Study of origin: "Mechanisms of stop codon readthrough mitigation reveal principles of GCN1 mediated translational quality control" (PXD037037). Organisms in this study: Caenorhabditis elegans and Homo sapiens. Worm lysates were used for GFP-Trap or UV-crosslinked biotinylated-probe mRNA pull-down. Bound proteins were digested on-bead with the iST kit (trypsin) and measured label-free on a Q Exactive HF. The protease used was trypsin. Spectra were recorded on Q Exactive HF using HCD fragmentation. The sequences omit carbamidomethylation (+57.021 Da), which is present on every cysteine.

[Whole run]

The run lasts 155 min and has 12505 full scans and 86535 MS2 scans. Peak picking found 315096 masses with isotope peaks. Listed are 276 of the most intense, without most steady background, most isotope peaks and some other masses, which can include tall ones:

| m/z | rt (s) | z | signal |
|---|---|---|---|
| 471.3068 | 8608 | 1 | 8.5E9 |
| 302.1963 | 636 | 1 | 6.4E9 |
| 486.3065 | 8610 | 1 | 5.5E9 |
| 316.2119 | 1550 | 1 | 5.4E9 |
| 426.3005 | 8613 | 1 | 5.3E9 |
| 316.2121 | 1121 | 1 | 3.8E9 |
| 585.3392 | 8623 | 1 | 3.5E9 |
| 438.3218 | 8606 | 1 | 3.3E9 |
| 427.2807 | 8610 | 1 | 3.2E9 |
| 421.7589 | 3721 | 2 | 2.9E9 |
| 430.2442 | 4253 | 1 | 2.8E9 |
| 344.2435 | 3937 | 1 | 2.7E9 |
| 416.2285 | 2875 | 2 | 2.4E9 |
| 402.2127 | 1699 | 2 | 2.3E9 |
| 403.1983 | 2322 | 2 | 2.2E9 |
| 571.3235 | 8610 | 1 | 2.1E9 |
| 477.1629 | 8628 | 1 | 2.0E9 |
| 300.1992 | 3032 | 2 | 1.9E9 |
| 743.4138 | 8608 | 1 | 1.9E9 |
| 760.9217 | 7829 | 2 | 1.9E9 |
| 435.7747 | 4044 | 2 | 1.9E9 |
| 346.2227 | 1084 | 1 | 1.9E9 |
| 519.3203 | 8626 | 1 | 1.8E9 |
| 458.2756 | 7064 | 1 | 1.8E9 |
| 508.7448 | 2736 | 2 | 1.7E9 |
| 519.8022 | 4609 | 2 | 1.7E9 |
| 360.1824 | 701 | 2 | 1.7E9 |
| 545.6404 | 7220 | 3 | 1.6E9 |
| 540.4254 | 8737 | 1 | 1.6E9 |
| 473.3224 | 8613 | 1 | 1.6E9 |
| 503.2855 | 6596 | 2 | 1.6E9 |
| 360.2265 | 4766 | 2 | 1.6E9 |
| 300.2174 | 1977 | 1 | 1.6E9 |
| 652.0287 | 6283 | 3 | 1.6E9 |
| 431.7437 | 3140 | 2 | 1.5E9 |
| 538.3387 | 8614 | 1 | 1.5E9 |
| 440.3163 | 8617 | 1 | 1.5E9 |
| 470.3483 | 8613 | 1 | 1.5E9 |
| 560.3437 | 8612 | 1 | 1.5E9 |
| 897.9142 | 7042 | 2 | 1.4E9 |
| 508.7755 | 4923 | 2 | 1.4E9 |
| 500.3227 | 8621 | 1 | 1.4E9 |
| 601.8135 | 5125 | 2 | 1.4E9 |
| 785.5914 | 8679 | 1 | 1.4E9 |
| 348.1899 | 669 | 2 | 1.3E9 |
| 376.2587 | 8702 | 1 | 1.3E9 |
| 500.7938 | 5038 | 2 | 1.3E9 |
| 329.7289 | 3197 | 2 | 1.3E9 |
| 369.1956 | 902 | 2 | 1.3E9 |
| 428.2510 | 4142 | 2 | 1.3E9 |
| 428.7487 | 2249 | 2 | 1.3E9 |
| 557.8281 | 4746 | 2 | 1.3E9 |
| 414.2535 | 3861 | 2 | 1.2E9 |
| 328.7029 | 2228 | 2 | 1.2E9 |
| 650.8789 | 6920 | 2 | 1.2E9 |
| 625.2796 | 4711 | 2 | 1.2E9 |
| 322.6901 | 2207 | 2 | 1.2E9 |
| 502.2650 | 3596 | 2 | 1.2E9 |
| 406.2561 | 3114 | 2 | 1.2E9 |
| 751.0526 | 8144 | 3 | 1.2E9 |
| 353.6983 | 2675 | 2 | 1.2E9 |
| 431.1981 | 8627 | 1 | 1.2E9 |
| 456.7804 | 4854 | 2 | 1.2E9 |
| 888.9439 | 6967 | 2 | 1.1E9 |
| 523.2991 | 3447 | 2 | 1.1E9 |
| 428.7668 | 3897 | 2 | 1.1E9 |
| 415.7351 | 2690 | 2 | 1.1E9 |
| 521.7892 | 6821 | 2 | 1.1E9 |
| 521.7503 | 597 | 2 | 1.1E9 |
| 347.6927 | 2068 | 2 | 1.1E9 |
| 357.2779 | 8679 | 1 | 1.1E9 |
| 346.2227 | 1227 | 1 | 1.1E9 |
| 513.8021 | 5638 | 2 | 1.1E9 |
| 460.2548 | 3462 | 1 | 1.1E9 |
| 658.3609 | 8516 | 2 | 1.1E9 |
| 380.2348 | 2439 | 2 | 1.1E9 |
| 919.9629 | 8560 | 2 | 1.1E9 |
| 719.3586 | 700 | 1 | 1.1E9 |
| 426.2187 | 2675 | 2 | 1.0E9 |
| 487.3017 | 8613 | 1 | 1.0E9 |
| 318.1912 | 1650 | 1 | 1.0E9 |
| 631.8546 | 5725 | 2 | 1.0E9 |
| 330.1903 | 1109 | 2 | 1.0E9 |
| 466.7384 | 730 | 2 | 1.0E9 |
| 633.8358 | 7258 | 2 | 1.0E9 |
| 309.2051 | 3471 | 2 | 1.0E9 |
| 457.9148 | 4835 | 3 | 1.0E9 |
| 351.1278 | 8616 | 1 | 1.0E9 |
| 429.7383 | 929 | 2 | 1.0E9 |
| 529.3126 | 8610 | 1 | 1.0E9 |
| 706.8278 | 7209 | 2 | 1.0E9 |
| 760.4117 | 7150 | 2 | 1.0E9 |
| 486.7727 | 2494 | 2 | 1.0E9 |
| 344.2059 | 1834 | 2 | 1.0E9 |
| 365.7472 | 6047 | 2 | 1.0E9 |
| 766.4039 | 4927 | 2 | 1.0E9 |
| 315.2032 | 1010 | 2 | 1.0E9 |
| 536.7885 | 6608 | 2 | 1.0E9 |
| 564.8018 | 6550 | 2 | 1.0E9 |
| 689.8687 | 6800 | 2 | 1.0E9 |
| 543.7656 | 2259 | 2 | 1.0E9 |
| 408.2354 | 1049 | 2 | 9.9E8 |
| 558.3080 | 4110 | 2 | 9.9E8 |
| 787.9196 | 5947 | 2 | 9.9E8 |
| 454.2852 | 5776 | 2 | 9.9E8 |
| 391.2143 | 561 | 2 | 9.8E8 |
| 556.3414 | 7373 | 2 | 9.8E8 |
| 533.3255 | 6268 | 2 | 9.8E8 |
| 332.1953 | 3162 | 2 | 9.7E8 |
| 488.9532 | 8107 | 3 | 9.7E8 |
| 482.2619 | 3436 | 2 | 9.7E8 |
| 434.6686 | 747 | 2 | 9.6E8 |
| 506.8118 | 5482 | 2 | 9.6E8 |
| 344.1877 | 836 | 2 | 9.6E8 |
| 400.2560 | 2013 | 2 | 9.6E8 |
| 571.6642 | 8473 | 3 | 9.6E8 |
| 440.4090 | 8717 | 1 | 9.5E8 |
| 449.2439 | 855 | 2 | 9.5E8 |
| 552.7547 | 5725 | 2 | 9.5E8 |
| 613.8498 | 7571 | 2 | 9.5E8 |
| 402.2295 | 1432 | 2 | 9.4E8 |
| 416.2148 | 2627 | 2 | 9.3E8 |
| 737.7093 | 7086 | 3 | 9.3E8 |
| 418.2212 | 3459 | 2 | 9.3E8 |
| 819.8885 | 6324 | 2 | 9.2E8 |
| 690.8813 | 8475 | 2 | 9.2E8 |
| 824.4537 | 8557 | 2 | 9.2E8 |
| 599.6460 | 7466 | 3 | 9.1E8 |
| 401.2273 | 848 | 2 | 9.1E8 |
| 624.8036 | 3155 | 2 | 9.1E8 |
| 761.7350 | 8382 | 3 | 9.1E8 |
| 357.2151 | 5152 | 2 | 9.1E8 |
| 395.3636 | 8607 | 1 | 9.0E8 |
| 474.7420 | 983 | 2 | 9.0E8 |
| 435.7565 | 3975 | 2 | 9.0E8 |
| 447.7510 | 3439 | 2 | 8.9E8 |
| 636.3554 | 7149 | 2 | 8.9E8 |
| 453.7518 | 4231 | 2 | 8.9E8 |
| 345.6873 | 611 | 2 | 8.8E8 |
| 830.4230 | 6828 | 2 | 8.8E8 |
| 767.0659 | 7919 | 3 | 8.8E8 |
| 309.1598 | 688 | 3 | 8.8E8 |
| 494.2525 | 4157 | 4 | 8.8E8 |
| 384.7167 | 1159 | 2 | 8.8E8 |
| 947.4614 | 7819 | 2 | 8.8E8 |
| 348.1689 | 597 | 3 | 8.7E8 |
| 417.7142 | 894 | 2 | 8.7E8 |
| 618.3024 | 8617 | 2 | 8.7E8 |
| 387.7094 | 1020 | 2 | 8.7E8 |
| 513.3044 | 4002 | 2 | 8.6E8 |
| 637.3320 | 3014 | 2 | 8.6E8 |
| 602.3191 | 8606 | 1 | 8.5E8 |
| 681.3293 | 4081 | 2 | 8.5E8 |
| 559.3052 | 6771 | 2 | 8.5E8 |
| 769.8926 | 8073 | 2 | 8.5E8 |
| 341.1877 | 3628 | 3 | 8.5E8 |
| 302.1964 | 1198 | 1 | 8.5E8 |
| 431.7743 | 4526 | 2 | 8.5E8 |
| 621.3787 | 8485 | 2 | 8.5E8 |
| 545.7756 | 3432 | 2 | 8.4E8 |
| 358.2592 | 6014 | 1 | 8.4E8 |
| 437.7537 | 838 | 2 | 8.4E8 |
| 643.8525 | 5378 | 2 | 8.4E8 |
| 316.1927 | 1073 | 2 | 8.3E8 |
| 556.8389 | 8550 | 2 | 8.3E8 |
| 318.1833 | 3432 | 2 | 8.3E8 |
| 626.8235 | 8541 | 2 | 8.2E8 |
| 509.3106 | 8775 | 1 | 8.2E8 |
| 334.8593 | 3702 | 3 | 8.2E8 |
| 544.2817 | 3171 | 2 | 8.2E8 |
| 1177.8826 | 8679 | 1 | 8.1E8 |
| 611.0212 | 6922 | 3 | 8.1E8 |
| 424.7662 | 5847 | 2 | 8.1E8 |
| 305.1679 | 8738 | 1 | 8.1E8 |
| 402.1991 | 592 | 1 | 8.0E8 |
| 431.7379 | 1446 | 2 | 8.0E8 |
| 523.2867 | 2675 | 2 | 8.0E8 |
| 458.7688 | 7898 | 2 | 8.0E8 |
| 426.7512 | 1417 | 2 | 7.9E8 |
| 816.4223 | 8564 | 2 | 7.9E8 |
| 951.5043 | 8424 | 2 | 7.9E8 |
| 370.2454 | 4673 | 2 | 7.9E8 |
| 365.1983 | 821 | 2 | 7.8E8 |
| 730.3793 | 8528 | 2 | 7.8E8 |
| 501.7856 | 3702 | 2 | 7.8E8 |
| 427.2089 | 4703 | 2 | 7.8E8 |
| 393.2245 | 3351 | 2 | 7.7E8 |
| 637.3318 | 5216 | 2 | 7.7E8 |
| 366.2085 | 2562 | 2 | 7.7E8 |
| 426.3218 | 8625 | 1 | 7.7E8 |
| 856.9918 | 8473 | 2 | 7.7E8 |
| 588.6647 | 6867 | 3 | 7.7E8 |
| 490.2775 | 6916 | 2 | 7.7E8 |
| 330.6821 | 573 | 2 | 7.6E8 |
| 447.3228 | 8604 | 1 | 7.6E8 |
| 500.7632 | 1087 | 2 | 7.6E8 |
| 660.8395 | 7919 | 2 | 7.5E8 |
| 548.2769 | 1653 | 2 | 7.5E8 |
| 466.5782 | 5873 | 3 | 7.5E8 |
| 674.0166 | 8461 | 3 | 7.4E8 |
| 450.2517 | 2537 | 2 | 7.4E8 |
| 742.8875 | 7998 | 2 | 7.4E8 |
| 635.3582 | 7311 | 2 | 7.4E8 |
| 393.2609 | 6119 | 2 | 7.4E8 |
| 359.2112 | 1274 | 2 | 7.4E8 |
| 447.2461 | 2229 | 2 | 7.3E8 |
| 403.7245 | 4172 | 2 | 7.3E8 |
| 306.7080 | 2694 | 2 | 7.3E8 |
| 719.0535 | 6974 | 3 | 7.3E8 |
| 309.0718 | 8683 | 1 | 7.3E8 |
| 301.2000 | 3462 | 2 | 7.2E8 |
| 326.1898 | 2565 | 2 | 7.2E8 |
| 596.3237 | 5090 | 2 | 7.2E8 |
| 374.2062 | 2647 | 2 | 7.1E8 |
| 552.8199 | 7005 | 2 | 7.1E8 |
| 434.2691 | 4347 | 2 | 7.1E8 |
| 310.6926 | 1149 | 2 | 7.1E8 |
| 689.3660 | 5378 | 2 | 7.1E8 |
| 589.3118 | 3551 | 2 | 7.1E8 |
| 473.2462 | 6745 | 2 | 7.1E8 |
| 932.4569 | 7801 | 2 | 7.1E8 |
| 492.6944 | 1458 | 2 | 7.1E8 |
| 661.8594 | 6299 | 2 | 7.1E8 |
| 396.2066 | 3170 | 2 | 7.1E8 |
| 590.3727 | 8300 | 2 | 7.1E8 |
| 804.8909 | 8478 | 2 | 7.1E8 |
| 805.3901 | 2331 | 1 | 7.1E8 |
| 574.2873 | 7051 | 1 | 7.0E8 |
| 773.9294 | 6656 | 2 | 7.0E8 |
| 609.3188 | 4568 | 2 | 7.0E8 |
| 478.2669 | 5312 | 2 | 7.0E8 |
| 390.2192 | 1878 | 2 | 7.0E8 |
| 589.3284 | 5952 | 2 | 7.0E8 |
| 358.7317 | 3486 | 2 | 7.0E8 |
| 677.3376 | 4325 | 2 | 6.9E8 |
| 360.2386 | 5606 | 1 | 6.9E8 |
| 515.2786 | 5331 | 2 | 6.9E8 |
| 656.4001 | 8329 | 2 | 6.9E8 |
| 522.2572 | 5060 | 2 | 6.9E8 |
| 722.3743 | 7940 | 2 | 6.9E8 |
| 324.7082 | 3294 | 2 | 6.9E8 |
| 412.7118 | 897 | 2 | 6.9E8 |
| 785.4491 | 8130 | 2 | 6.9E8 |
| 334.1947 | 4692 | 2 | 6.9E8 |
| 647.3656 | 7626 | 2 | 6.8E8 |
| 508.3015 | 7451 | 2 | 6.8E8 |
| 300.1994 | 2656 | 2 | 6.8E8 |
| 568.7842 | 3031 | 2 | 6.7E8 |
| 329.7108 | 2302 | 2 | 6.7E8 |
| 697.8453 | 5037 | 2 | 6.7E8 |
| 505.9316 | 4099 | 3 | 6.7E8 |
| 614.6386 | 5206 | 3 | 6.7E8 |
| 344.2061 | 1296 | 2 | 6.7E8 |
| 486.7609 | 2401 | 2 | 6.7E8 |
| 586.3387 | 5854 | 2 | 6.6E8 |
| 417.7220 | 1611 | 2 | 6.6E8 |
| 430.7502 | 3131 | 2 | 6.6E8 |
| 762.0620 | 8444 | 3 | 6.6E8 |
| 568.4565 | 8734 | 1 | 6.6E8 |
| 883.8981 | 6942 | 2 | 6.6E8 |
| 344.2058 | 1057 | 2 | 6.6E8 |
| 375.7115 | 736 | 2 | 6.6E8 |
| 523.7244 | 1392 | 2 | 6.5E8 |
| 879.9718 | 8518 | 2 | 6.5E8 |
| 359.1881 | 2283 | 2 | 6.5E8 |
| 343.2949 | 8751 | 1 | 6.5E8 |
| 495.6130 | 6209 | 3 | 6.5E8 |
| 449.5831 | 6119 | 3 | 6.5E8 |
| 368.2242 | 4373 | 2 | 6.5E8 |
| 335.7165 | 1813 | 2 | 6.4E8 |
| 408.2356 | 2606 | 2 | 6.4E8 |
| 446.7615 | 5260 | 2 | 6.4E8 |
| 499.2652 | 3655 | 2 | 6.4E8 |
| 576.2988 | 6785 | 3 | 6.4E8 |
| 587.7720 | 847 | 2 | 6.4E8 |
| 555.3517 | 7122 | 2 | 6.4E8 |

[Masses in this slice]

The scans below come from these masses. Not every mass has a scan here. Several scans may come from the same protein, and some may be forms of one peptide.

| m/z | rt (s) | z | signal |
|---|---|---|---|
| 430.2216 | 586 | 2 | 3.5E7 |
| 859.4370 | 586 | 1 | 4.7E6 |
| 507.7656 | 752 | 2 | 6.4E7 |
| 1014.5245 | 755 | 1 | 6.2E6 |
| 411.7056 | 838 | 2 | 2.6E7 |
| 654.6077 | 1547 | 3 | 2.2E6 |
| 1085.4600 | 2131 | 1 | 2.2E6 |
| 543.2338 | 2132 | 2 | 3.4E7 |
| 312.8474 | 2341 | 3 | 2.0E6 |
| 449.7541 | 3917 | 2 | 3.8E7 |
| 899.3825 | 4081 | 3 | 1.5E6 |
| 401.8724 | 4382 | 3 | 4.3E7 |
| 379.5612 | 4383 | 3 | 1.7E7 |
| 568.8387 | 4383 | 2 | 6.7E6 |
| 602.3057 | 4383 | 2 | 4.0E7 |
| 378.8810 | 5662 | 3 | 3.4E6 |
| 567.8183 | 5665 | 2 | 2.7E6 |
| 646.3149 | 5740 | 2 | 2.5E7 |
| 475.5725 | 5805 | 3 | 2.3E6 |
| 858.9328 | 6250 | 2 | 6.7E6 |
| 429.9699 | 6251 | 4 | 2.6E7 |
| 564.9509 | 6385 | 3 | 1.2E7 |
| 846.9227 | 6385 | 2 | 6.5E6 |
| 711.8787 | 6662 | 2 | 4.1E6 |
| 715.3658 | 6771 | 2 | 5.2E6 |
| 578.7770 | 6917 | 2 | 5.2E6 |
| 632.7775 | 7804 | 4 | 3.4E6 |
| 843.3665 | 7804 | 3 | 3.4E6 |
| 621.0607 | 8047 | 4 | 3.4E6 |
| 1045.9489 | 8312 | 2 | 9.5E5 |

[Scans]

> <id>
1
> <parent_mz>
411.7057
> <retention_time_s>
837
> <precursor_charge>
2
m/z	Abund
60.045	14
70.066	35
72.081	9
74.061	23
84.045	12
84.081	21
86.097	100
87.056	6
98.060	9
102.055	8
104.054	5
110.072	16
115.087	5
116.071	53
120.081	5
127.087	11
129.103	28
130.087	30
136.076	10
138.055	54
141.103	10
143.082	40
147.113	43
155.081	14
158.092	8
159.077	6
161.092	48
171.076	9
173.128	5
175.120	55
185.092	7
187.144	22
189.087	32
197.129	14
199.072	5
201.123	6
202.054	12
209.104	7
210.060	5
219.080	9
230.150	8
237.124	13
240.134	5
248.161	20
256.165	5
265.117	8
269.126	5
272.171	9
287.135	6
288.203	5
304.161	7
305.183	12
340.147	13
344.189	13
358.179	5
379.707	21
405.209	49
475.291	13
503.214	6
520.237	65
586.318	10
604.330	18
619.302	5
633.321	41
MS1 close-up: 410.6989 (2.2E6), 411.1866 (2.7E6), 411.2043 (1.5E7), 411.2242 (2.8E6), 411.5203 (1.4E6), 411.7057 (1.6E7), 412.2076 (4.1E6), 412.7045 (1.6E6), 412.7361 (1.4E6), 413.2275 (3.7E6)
Annotated peaks:
147.113,y1+
248.161,y2+
305.183,y3+
475.291,y5+
604.330,y6+
219.080,b2+
129.103,y1-H2O+
130.087,y1-NH3+
230.150,y2-H2O+
201.123,y4-NH3++
586.318,y6-H2O+
155.081,b2-CH4SO+
379.707,parent-CH4SO++
74.061,T immonium
84.045,E-H2O immonium
84.081,K-NH3 immonium
86.097,L/I immonium
102.055,E immonium
104.054,M immonium
Candidates:
* AM(+15.99)EGLGTK 99%

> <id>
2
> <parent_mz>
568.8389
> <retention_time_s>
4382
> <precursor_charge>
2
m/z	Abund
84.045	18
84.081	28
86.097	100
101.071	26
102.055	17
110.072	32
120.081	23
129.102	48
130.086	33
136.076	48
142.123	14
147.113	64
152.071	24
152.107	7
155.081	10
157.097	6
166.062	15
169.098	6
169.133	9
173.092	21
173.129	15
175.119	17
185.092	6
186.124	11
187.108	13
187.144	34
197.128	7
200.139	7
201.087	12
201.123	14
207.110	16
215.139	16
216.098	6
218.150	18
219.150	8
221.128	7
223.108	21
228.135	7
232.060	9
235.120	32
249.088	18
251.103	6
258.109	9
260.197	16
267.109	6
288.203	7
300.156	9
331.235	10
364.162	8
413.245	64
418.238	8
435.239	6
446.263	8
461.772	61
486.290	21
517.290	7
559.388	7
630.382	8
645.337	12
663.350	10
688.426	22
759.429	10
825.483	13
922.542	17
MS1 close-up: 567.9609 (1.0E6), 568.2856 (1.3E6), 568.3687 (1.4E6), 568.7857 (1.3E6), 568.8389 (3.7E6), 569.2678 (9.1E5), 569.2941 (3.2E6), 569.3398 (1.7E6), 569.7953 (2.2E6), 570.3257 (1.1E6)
Annotated peaks:
147.113,y1+
260.197,y2+
688.426,y6+
825.483,y7+
413.245,y7++
922.542,y8+
461.772,y8++
215.139,b2+
129.102,y1-H2O+
130.086,y1-NH3+
197.128,b2-H2O+
187.144,a2+
169.098,internal SV-H2O
173.129,internal LS-CO
187.108,internal SV
201.123,internal LS
235.120,internal PH
267.109,internal HE
364.162,internal PHE
663.350,internal PHELSV
84.045,E-H2O immonium
84.081,K-NH3 immonium
86.097,L/I immonium
102.055,E immonium
110.072,H immonium
Candidates:
* LTPHELSVLK 99%

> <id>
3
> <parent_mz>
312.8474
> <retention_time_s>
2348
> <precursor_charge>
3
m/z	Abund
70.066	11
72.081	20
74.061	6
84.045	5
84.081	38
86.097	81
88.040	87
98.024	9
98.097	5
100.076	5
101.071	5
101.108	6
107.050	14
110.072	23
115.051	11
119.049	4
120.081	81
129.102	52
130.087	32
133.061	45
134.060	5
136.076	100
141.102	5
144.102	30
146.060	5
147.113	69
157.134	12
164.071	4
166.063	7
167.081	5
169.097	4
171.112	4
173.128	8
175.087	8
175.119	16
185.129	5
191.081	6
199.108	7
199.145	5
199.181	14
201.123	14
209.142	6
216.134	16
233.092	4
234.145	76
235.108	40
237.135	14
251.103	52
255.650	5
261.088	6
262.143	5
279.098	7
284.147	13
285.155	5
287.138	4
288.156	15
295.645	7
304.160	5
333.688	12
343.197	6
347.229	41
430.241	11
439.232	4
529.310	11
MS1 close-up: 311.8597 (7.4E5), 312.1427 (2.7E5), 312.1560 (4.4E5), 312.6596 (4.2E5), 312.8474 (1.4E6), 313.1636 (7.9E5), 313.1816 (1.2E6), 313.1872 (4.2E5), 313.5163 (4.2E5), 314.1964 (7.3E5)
Annotated peaks: -
Candidates: unassigned

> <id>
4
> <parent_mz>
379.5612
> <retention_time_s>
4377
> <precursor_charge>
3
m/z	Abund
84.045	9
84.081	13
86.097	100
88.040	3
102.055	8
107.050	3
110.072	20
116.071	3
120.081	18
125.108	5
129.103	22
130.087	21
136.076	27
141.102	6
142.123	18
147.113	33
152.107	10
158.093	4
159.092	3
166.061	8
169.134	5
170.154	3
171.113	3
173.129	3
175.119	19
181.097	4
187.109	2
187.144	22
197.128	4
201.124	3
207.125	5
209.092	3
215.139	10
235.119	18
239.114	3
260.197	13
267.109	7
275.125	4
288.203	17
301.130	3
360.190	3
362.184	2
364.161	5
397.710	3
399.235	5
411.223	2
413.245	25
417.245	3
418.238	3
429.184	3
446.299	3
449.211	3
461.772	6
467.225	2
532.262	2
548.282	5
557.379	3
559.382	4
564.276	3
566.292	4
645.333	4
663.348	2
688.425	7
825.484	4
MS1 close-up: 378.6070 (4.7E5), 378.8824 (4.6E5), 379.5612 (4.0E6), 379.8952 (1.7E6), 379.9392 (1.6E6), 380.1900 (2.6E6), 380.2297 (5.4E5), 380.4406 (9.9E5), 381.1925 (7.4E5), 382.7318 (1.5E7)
The same neutral mass as scan 2, in a different charge state and at about the same time. The peaks in common include that scan's b2+, y1+, y2+, y6+, y7+, y7++ and y8++.
Annotated peaks:
147.113,y1+
260.197,y2+
446.299,y4+
559.382,y5+
688.425,y6+
825.484,y7+
413.245,y7++
461.772,y8++
215.139,b2+
129.103,y1-H2O+
130.087,y1-NH3+
197.128,b2-H2O+
187.144,a2+
173.129,internal LS-CO
187.109,internal SV
201.124,internal LS
207.125,internal PH-CO
235.119,internal PH
239.114,internal HE-CO
267.109,internal HE
364.161,internal PHE
467.225,internal HELS
564.276,internal PHELS
663.348,internal PHELSV
84.045,E-H2O immonium
84.081,K-NH3 immonium
86.097,L/I immonium
102.055,E immonium
110.072,H immonium
Candidates:
* LTPHELSVLK 99%

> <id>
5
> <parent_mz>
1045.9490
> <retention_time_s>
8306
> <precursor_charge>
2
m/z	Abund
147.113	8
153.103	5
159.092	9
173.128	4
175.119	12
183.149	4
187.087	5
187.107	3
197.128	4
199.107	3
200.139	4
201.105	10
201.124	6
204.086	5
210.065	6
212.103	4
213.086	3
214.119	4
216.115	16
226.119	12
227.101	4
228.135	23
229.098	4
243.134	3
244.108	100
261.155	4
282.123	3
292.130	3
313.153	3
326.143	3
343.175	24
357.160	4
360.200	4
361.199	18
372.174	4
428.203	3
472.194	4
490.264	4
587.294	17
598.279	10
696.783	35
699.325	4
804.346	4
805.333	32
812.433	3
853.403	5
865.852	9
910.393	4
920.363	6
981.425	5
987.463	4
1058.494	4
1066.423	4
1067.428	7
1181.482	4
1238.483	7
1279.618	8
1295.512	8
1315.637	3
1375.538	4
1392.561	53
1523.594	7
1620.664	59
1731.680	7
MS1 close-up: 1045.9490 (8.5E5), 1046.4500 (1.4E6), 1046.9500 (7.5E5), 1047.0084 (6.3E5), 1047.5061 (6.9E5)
Annotated peaks: -
Candidates: unassigned

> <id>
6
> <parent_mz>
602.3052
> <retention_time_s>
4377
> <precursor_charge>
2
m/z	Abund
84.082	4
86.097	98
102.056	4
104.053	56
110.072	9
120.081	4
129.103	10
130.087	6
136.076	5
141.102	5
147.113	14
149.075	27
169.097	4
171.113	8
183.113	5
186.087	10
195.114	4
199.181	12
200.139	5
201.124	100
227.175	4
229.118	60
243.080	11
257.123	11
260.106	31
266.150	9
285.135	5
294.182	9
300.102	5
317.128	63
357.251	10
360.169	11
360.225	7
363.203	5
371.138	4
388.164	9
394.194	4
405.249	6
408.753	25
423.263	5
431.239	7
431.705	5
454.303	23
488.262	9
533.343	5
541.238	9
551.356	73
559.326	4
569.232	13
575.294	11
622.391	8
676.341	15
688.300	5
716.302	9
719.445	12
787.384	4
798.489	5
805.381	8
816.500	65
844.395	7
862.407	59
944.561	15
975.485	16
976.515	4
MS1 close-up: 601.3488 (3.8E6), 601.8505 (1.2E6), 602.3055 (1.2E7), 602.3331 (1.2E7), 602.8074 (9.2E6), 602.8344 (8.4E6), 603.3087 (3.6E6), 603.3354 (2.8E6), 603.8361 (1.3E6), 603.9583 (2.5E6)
Annotated peaks:
147.113,y1+
294.182,y2+
431.239,y3+
488.262,y4+
575.294,y5+
676.341,y6+
805.381,y7+
862.407,y8+
431.705,y8++
975.485,y9+
229.118,b2+
129.103,y1-H2O+
130.087,y1-NH3+
394.194,y7-H2O++
844.395,y8-H2O+
201.124,a2+
171.113,internal IG
199.181,internal LI-CO
227.175,internal LI
285.135,internal HF
84.082,K-NH3 immonium
86.097,L/I immonium
102.056,E immonium
110.072,H immonium
120.081,F immonium
Candidates:
* DLIGETSGHFK 99%
Probable second peptide in the scan: MQGAPPAPPPLK, 2+, precursor 602.33. Ions: b2+ 260.106, b3+ 317.128, y3+ 357.251, b4+ 388.164, y4+ 454.303, y5+ 551.356, y6+ 622.391, y7+ 719.445, y8+ 816.500, y10+ 944.561

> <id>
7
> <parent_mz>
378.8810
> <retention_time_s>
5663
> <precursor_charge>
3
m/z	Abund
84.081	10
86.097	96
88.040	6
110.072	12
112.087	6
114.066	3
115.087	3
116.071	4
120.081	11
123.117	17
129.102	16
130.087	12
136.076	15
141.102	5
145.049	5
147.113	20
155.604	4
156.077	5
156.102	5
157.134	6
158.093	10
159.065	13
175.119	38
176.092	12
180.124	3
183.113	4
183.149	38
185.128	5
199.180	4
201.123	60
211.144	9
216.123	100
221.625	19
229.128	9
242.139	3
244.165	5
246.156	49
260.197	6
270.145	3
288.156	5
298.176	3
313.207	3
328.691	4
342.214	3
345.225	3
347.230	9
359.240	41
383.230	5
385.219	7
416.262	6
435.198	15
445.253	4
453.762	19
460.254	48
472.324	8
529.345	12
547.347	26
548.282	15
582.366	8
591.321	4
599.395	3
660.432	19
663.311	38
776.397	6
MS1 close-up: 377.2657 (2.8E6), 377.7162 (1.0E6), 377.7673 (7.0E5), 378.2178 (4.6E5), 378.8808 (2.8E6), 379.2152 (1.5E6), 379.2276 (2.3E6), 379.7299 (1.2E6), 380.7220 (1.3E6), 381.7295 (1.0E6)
Annotated peaks:
175.119,y1+
246.156,y2+
359.240,y3+
180.124,y3++
472.324,y4+
453.762,y7++
385.219,b3+
548.282,b4+
663.311,b5+
776.397,b6+
158.093,y1-NH3+
229.128,y2-NH3+
342.214,y3-NH3+
445.253,y7-NH3++
88.040,a1+
201.123,a2+
157.134,internal LA-CO
185.128,internal LA
435.198,internal RYD
86.097,L/I immonium
112.087,R-NH3 immonium
136.076,Y immonium
Candidates:
* DIRYDLLAR 99%

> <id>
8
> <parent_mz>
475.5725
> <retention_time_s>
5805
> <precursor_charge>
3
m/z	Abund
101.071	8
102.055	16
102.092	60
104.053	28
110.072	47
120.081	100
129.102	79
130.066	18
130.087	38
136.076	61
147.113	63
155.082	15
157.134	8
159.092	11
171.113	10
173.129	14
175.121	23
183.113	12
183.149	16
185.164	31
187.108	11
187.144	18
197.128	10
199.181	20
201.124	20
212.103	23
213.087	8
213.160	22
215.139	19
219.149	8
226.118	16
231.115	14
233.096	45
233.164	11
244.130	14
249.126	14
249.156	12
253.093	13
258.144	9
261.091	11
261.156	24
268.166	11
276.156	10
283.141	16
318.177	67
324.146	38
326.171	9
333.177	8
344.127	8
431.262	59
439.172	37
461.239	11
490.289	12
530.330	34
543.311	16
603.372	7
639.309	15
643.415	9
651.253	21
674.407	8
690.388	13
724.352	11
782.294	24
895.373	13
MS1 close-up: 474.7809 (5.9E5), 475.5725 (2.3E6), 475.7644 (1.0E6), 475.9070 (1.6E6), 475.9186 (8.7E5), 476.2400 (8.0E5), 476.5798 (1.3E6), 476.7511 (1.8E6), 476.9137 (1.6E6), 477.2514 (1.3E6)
Annotated peaks:
147.113,y1+
261.156,y2+
318.177,y3+
431.262,y4+
530.330,y5+
643.415,y6+
324.146,b2+
439.172,b3+
651.253,b5+
782.294,b6+
895.373,b7+
129.102,y1-H2O+
130.087,y1-NH3+
244.130,y2-NH3+
344.127,internal PDM
104.053,M immonium
110.072,H immonium
159.092,W immonium
Candidates:
* WHDPDMLVIGNK 99%

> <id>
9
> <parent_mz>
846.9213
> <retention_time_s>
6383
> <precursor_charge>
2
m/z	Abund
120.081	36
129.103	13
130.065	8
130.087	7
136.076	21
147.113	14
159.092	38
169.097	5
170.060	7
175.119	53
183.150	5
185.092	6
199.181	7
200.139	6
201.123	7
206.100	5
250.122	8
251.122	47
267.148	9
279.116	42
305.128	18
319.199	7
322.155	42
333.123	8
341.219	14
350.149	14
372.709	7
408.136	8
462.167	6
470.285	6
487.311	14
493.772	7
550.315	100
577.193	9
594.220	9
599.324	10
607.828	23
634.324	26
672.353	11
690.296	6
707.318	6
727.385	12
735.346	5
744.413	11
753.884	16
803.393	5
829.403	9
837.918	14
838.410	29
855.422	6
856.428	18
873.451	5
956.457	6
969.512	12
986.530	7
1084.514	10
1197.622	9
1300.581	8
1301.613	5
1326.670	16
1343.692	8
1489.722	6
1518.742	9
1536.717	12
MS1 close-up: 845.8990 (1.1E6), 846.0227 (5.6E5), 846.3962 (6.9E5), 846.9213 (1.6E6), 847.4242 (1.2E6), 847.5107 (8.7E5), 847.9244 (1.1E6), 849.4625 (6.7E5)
Annotated peaks:
175.119,y1+
487.311,y4+
744.413,y6+
372.709,y6++
873.451,y7+
986.530,y8+
493.772,y8++
550.315,y9++
607.828,y10++
1343.692,y11+
672.353,y11++
753.884,y12++
350.149,b2+
594.220,b4+
470.285,y4-NH3+
599.324,y5-NH3+
727.385,y6-NH3+
856.428,y7-NH3+
969.512,y8-NH3+
1197.622,y10-NH3+
1326.670,y11-NH3+
1489.722,y12-NH3+
322.155,a2+
837.918,parent-H2O++
838.410,parent-NH3++
136.076,Y immonium
159.092,W immonium
Candidates:
* WYEDLLEQEGVRR 99%

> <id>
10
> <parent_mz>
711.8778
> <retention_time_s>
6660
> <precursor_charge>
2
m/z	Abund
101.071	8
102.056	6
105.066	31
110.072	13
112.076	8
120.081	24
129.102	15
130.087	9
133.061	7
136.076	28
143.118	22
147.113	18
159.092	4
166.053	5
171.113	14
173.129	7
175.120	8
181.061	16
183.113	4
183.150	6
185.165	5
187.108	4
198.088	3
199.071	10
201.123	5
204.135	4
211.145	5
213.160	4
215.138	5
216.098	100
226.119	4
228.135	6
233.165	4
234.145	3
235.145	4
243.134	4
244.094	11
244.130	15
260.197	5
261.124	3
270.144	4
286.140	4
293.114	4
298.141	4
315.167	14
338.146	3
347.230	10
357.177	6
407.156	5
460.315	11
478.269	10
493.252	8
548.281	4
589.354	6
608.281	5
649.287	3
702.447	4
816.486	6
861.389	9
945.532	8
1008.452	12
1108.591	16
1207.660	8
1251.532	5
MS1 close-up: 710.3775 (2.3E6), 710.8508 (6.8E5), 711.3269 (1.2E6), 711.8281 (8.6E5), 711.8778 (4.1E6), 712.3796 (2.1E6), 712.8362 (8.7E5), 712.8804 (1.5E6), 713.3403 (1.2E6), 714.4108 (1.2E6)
Annotated peaks:
147.113,y1+
260.197,y2+
347.230,y3+
460.315,y4+
589.354,y5+
702.447,y6+
816.486,y7+
945.532,y8+
1108.591,y9+
1207.660,y10+
216.098,b2+
315.167,b3+
129.102,y1-H2O+
130.087,y1-NH3+
198.088,b2-H2O+
199.071,b2-NH3+
298.141,b3-NH3+
173.129,internal LS-CO
183.113,internal LS-H2O
201.123,internal LS
215.138,internal LE-CO
228.135,internal QV
243.134,internal LE
244.094,internal EN
293.114,internal YE
357.177,internal ENL
407.156,internal YEN
101.071,Q immonium
102.056,E immonium
136.076,Y immonium
Candidates:
* SQVYENLELSIK 99%

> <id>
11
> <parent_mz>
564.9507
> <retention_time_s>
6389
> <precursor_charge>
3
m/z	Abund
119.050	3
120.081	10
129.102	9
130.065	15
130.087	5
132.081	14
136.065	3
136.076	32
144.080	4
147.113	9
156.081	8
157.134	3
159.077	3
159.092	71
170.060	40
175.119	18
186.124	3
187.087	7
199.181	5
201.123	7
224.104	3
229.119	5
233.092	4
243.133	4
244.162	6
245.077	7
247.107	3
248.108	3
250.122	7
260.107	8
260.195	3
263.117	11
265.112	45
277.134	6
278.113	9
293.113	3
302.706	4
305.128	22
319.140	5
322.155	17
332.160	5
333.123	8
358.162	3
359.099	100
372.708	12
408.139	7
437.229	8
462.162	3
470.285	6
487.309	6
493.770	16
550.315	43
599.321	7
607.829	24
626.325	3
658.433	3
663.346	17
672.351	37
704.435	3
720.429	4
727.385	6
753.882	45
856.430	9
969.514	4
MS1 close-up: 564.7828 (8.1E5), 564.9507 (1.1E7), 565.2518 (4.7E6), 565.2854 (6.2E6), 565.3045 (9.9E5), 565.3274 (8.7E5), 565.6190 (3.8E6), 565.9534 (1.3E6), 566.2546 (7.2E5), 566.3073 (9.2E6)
The same neutral mass as scan 9, at another charge and at about the same time. Shared peaks include scan 9's y1+, y4+, y6++, y8++, y9++, y10++, y11++ and y12++.
Annotated peaks:
175.119,y1+
487.309,y4+
244.162,y4++
372.708,y6++
437.229,y7++
493.770,y8++
550.315,y9++
607.829,y10++
672.351,y11++
753.882,y12++
470.285,y4-NH3+
599.321,y5-NH3+
727.385,y6-NH3+
856.430,y7-NH3+
969.514,y8-NH3+
663.346,y11-H2O++
322.155,a2+
201.123,internal DL-CO
229.119,internal DL
243.133,internal LE
245.077,internal ED
293.113,internal YE
358.162,internal EDL
408.139,internal YED
136.076,Y immonium
159.092,W immonium
Candidates:
* WYEDLLEQEGVRR 99%

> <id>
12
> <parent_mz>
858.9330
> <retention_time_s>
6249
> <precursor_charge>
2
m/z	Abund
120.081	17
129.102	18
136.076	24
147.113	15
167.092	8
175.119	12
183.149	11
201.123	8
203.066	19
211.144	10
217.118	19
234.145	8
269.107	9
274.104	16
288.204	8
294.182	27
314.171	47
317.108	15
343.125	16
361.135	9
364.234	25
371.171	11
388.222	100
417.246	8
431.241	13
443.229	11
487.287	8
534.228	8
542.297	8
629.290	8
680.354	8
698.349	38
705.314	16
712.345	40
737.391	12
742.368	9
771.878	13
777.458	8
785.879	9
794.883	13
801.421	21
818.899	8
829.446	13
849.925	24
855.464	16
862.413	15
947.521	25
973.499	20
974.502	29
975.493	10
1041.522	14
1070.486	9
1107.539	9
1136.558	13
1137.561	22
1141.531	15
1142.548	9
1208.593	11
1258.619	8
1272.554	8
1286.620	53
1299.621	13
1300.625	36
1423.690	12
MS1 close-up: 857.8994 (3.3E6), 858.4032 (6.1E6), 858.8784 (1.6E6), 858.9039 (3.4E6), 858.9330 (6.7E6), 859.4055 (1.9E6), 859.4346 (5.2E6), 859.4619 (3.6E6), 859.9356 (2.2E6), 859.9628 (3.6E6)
Compared with scan 6, this peptide measures about 513.26 Da heavier. The peaks in common include that scan's y1+, y2+, y3+, y8+ and y9+. Shifted by that mass: scan 6's b2+ to 742.368 (b6+ here).
Annotated peaks:
147.113,y1+
294.182,y2+
431.241,y3+
862.413,y8+
975.493,y9+
680.354,y12++
801.421,y14++
629.290,b5+
742.368,b6+
855.464,b7+
1041.522,b9+
1286.620,b12+
1423.690,b13+
712.345,b13++
785.879,b14++
129.102,y1-H2O+
201.123,a2+
849.925,parent-H2O++
120.081,F immonium
Candidates:
* DLERDLIGETSGHFK 99%

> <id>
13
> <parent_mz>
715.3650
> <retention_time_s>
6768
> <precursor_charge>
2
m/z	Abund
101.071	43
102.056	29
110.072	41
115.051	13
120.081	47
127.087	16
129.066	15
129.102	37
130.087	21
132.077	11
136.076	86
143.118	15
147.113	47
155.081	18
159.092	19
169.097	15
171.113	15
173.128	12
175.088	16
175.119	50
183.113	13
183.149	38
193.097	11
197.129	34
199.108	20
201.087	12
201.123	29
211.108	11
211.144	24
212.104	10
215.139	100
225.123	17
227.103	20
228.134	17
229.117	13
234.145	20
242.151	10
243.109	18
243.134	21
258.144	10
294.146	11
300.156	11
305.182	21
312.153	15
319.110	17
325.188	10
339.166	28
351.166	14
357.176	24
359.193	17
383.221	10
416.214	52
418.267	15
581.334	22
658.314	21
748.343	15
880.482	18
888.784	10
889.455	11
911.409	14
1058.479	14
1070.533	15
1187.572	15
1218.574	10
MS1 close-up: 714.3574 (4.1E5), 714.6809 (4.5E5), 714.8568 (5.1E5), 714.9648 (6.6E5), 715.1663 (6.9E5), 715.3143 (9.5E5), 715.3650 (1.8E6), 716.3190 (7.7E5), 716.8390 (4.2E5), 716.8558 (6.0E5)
Annotated peaks:
147.113,y1+
234.145,y2+
305.182,y3+
418.267,y4+
581.334,y5+
880.482,y8+
243.134,b2+
129.102,y1-H2O+
130.087,y1-NH3+
225.123,b2-H2O+
312.153,b3-H2O+
102.056,a1+
215.139,a2+
258.144,internal LSG
300.156,internal DAI
136.076,Y immonium
Candidates:
* ELSGYDAIYLASK 99%

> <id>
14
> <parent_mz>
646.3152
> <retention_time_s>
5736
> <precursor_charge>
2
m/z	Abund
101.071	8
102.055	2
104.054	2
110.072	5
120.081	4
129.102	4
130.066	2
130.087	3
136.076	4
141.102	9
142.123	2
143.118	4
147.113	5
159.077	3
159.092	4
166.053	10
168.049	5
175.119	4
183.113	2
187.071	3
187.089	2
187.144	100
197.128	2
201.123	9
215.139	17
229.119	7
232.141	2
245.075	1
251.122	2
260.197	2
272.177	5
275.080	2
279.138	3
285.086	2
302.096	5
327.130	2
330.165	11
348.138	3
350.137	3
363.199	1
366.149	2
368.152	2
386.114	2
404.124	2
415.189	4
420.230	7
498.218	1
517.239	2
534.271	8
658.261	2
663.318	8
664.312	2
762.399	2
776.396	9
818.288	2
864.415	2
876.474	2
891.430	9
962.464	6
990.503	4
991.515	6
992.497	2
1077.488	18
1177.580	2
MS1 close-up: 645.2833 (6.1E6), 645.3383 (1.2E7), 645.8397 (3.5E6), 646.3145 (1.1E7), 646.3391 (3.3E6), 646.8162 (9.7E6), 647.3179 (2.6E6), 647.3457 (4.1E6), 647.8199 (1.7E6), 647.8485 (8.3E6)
Annotated peaks:
147.113,y1+
260.197,y2+
420.230,y3+
534.271,y4+
663.318,y5+
776.396,y6+
891.430,y7+
962.464,y8+
1077.488,y9+
215.139,b2+
330.165,b3+
129.102,y1-H2O+
130.087,y1-NH3+
517.239,y4-NH3+
197.128,b2-H2O+
498.218,b5-H2O+
187.144,a2+
159.077,internal DA-CO
187.071,internal DA
201.123,internal LD-CO
229.119,internal LD
275.080,internal NC
302.096,internal DAD
386.114,internal ENC-H2O
404.124,internal ENC
102.055,E immonium
Candidates:
* TLDADIENCLK 99%

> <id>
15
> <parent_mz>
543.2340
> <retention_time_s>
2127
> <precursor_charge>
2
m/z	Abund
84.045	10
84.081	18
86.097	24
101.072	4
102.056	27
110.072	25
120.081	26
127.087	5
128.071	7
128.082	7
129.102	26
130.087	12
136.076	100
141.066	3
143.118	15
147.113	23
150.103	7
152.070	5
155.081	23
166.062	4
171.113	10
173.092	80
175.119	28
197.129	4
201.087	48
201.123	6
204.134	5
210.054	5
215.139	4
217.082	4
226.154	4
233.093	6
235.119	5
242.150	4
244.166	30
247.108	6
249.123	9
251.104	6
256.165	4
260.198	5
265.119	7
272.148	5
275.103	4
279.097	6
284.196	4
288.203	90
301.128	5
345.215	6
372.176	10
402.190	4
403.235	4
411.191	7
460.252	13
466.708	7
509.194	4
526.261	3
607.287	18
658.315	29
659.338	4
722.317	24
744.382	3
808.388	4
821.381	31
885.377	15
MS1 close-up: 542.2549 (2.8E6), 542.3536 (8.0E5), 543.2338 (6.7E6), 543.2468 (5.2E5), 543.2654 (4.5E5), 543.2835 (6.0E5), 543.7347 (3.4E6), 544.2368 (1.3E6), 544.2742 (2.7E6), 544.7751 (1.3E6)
Annotated peaks:
175.119,y1+
288.203,y2+
460.252,y4+
607.287,y5+
722.317,y6+
885.377,y7+
201.087,b2+
658.315,y6-CH4SO+
821.381,y7-CH4SO+
173.092,a2+
251.104,internal YD-CO
279.097,internal YD
84.045,E-H2O immonium
86.097,L/I immonium
102.056,E immonium
136.076,Y immonium
Candidates:
* AEYDM(+15.99)GDIR 99%

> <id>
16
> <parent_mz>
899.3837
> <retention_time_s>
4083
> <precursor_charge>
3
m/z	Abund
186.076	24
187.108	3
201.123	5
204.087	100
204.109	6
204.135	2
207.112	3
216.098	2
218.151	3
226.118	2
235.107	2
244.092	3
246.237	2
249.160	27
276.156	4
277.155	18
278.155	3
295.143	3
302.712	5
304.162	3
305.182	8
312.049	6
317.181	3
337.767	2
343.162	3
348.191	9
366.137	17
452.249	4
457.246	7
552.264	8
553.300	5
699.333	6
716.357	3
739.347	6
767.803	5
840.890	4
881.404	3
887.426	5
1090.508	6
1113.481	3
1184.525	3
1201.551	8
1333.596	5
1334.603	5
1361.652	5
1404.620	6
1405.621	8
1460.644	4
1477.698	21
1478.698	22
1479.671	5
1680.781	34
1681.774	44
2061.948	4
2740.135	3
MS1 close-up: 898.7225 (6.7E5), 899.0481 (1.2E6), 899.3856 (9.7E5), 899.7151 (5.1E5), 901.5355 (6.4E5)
Annotated peaks:
218.151,y2+
305.182,y3+
452.249,y4+
553.300,y5+
716.357,y6+
887.426,y8+
1201.551,y11+
277.155,b2+
348.191,b3+
201.123,y2-NH3+
699.333,y6-NH3+
1113.481,y10-NH3+
1184.525,y11-NH3+
249.160,a2+
186.076,HexNAc-H2O
204.087,HexNAc
366.137,HexHexNAc
739.347,Y0++
840.890,Y1++
1477.698,Y0+
1680.781,Y1+
207.112,internal YA-CO
216.098,internal DQ-CO
235.107,internal YA
244.092,internal DQ
1478.698,Y0+ M+1
1681.774,Y1+ M+1
Candidates:
* IYADQGN(+1216.42)YTFSAK with an M+2 precursor 90%

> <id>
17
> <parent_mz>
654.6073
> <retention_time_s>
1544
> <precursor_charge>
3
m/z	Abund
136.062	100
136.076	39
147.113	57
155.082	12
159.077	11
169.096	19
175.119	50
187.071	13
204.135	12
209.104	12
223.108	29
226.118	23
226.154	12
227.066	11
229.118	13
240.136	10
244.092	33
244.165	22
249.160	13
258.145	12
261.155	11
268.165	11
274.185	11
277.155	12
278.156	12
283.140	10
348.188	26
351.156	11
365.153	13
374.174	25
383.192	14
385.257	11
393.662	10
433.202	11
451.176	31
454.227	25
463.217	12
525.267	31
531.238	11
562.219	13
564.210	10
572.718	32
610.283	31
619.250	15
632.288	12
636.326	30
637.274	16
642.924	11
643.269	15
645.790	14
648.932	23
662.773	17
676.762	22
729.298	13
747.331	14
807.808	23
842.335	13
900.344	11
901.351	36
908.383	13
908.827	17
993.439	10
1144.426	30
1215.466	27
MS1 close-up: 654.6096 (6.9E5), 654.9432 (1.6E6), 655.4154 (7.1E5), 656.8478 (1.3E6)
Annotated peaks: -
Candidates: no confident match

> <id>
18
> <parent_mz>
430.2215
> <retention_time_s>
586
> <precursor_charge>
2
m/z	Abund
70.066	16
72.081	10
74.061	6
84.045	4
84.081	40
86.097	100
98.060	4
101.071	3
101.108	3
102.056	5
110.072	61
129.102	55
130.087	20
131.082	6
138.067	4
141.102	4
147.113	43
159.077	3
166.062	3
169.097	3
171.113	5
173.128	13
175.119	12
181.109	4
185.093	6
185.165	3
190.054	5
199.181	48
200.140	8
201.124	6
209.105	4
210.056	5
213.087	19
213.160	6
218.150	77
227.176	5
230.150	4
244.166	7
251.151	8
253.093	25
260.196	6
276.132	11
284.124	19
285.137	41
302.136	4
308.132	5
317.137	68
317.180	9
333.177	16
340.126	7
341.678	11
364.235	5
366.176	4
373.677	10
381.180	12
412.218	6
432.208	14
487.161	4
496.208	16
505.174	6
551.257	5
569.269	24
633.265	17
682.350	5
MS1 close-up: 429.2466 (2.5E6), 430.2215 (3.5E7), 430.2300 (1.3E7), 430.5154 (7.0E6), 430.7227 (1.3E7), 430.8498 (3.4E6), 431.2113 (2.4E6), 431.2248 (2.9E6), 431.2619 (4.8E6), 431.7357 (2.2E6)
Annotated peaks:
147.113,y1+
381.180,y3+
496.208,y4+
633.265,y5+
317.137,y5++
373.677,y6++
227.176,b2+
364.235,b3+
129.102,y1-H2O+
130.087,y1-NH3+
230.150,y2-CH4SO+
317.180,y3-CH4SO+
432.208,y4-CH4SO+
569.269,y5-CH4SO+
285.137,y5-CH4SO++
308.132,y5-H2O++
682.350,y6-CH4SO+
341.678,y6-CH4SO++
199.181,a2+
251.151,internal LH
253.093,internal HD
340.126,internal HDS
366.176,internal LHD
487.161,internal HDSM(+15.99)
84.081,K-NH3 immonium
86.097,L/I immonium
101.108,K immonium
110.072,H immonium
Candidates:
* LLHDSM(+15.99)K 99%

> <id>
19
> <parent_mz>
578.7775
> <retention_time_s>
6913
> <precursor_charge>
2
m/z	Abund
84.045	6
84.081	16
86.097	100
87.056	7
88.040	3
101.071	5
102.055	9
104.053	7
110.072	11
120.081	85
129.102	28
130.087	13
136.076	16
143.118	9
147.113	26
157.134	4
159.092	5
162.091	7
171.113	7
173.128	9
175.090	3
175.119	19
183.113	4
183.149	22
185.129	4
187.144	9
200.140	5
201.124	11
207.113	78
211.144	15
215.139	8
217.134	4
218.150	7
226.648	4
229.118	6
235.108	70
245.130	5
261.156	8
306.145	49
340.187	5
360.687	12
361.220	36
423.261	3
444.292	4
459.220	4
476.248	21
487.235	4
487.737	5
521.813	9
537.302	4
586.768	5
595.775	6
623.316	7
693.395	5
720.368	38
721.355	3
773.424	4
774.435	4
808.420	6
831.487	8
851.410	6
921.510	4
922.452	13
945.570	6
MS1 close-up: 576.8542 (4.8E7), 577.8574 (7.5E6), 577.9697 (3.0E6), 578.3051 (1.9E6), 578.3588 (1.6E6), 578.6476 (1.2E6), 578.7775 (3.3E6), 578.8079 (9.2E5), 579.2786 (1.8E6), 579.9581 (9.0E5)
Annotated peaks:
175.119,y1+
361.220,y3+
476.248,y4+
623.316,y5+
720.368,y6+
360.687,y6++
851.410,y7+
922.452,y8+
235.108,b2+
306.145,b3+
459.220,y4-NH3+
207.113,a2+
217.134,internal PF-CO
245.130,internal PF
104.053,M immonium
120.081,F immonium
Candidates:
* SFAMPFN(+0.98)SVR 99%

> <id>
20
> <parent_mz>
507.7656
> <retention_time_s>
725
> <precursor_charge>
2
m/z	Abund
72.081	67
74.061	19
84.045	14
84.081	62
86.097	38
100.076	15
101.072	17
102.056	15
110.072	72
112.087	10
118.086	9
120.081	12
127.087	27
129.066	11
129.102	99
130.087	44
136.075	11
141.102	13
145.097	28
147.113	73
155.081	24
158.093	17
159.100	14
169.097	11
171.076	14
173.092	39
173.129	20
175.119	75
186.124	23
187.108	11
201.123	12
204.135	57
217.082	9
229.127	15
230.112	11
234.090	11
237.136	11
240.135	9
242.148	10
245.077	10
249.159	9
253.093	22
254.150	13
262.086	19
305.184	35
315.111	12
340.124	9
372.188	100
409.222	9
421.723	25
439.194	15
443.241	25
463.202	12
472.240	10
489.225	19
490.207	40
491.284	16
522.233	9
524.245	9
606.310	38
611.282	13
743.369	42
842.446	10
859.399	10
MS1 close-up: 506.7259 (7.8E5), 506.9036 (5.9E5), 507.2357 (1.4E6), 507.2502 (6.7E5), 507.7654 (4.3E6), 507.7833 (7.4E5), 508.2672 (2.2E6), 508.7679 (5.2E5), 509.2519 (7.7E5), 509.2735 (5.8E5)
Annotated peaks:
147.113,y1+
204.135,y2+
305.184,y3+
491.284,y5+
606.310,y6+
743.369,y7+
372.188,y7++
842.446,y8+
421.723,y8++
472.240,y9++
173.092,b2+
409.222,b4+
524.245,b5+
611.282,b6+
129.102,y1-H2O+
130.087,y1-NH3+
186.124,y2-H2O+
187.108,y2-NH3+
237.136,y5-H2O++
155.081,b2-H2O+
254.150,b3-H2O+
145.097,a2+
173.129,internal TV-CO
201.123,internal TV
253.093,internal HD
340.124,internal HDS
439.194,internal VHDS
72.081,V immonium
74.061,T immonium
84.081,K-NH3 immonium
110.072,H immonium
Candidates:
* ATVHDSVTGK 99%

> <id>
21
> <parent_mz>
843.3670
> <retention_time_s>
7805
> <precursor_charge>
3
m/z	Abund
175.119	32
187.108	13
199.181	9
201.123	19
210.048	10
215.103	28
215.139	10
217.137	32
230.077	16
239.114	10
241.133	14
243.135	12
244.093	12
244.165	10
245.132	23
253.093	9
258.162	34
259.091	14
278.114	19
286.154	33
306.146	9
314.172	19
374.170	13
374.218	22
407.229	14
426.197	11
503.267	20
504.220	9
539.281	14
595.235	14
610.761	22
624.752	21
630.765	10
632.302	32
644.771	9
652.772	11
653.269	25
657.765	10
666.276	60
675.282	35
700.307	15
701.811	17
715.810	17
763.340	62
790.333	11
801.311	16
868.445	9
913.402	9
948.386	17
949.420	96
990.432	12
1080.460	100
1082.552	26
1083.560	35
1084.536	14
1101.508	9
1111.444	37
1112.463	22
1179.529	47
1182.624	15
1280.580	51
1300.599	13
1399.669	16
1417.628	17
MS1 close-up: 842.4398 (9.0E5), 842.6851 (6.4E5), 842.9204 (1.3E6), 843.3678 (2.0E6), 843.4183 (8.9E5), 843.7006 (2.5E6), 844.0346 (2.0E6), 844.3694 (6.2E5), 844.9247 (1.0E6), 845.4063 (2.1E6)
Annotated peaks:
175.119,y1+
374.218,y3+
632.302,y5+
763.340,y6+
949.420,y7+
1080.460,y8+
1179.529,y9+
1280.580,y10+
1417.628,y11+
990.432,y15++
306.146,b3+
801.311,b7+
948.386,b8+
1111.444,b9+
624.752,b10++
675.282,b11++
790.333,b13++
286.154,y2-NH3+
700.307,y11-H2O++
913.402,y14-NH3++
666.276,b11-H2O++
715.810,b12-H2O++
201.123,internal TV
239.114,internal HT
244.093,internal NE
253.093,internal HD
259.091,internal EE
278.114,internal YN
Candidates:
* AAYNEHDFYHTVMWMEEAQR 99%

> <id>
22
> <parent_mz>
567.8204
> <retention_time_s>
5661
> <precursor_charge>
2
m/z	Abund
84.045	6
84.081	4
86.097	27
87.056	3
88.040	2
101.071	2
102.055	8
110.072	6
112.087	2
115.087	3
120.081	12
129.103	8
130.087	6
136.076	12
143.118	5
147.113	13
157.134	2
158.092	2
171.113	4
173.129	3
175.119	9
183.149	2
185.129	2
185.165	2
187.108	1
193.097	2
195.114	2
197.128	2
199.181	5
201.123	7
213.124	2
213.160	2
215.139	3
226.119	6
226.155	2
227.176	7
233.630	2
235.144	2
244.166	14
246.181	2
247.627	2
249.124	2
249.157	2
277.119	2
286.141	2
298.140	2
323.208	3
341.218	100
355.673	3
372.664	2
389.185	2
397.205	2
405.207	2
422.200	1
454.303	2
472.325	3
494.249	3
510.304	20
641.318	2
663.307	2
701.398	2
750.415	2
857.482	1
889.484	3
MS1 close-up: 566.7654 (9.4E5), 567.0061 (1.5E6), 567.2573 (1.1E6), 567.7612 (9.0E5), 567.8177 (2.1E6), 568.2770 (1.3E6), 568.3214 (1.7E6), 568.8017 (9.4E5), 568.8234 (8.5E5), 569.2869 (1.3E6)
The same neutral mass as scan 7, at another charge and at about the same time. Shared peaks include that scan's b5+, y1+ and y4+.
Annotated peaks:
175.119,y1+
472.325,y4+
750.415,y6+
510.304,y8++
663.307,b5+
889.484,b7+
158.092,y1-NH3+
88.040,a1+
201.123,a2+
86.097,L/I immonium
112.087,R-NH3 immonium
136.076,Y immonium
Candidates:
* DIRYDLLAR 95%

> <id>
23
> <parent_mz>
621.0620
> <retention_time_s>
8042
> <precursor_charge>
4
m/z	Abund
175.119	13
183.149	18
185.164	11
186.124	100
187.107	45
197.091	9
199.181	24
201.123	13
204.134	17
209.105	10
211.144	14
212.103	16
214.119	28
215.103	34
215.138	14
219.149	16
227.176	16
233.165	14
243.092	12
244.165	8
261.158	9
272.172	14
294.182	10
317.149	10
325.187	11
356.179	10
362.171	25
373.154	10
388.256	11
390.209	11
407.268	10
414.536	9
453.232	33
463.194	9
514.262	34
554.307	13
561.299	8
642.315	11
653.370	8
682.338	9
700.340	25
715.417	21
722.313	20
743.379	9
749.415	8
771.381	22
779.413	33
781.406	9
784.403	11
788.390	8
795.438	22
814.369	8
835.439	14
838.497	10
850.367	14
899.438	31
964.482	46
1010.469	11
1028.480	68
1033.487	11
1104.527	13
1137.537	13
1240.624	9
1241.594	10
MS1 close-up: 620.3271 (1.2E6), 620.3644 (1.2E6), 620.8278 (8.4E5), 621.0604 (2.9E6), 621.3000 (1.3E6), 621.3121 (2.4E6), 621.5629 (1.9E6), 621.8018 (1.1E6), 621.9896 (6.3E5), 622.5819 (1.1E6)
Annotated peaks:
204.134,y2+
388.256,y4+
1033.487,y9+
1104.527,y10+
1241.594,y11+
414.536,y11+++
514.262,b4+
700.340,b5+
771.381,b6+
899.438,b7+
1028.480,b8+
1240.624,b10+
186.124,y2-H2O+
187.107,y2-NH3+
682.338,b5-H2O+
1010.469,b8-H2O+
743.379,a6+
Candidates:
* DRIEWAQELVHAYSEHEALGK 99%

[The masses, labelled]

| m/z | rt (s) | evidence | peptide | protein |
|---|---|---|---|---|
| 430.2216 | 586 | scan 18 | LLHDSM(+15.99)K | nex-2 |
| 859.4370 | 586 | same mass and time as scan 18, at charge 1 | LLHDSM(+15.99)K | nex-2 |
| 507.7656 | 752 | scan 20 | ATVHDSVTGK | dpy-18 |
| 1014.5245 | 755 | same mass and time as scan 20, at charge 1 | ATVHDSVTGK | dpy-18 |
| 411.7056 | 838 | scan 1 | AM(+15.99)EGLGTK | nex-2 |
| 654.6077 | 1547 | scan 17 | unassigned | - |
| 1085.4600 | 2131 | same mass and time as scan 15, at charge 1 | AEYDM(+15.99)GDIR | nex-2 |
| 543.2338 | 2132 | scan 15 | AEYDM(+15.99)GDIR | nex-2 |
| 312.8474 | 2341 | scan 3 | unassigned | - |
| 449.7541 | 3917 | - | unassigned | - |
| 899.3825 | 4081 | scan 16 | IYADQGN(+1216.42)YTFSAK with an M+2 precursor | dpy-18 |
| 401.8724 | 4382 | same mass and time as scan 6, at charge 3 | DLIGETSGHFK | nex-2 |
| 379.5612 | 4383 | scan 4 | LTPHELSVLK | 5N226 |
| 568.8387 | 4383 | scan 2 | LTPHELSVLK | 5N226 |
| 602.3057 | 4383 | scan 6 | DLIGETSGHFK | nex-2 |
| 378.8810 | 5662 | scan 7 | DIRYDLLAR | rpt-1 |
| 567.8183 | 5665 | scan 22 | DIRYDLLAR | rpt-1 |
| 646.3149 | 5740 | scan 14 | TLDADIENCLK | rpt-1 |
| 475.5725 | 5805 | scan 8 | WHDPDMLVIGNK | gana-1 |
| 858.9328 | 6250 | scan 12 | DLERDLIGETSGHFK | nex-2 |
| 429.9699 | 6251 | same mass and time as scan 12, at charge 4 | DLERDLIGETSGHFK | nex-2 |
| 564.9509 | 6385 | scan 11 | WYEDLLEQEGVRR | dpy-18 |
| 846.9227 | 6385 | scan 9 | WYEDLLEQEGVRR | dpy-18 |
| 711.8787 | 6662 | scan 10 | SQVYENLELSIK | 5N226 |
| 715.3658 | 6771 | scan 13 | ELSGYDAIYLASK | 5N226 |
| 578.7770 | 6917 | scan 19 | SFAMPFN(+0.98)SVR | C18B2.4 |
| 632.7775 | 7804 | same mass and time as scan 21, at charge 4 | AAYNEHDFYHTVMWMEEAQR | dpy-18 |
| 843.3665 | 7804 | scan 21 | AAYNEHDFYHTVMWMEEAQR | dpy-18 |
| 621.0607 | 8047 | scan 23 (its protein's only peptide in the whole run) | DRIEWAQELVHAYSEHEALGK | C01G10.7 (rests on one peptide) |
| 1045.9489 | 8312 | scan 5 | unassigned | - |

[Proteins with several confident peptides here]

- Scans 1, 6, 12, 15 and 18: 5 peptides of Annexin (nex-2, Q27512). These scans cover residues 275-282, 312-326, 430-436 and 453-461 of its 497 residues.
- Scans 2, 4, 10 and 13: 3 peptides of Alpha-2-macroglobulin RAP C-terminal domain-containing protein (5N226, G5EF26). These scans cover residues 52-64, 236-245 and 280-291 of its 316 residues.
- Scans 7, 14 and 22: 2 peptides of 26S proteasome regulatory subunit 7 (rpt-1, Q18787). These scans cover residues 49-59 and 369-377 of its 435 residues.
- Scans 9, 11, 16, 20 and 21: 4 peptides of Prolyl 4-hydroxylase subunit alpha-1 (dpy-18, Q10576). These scans cover residues 152-164, 172-191, 246-258 and 356-365 of its 559 residues.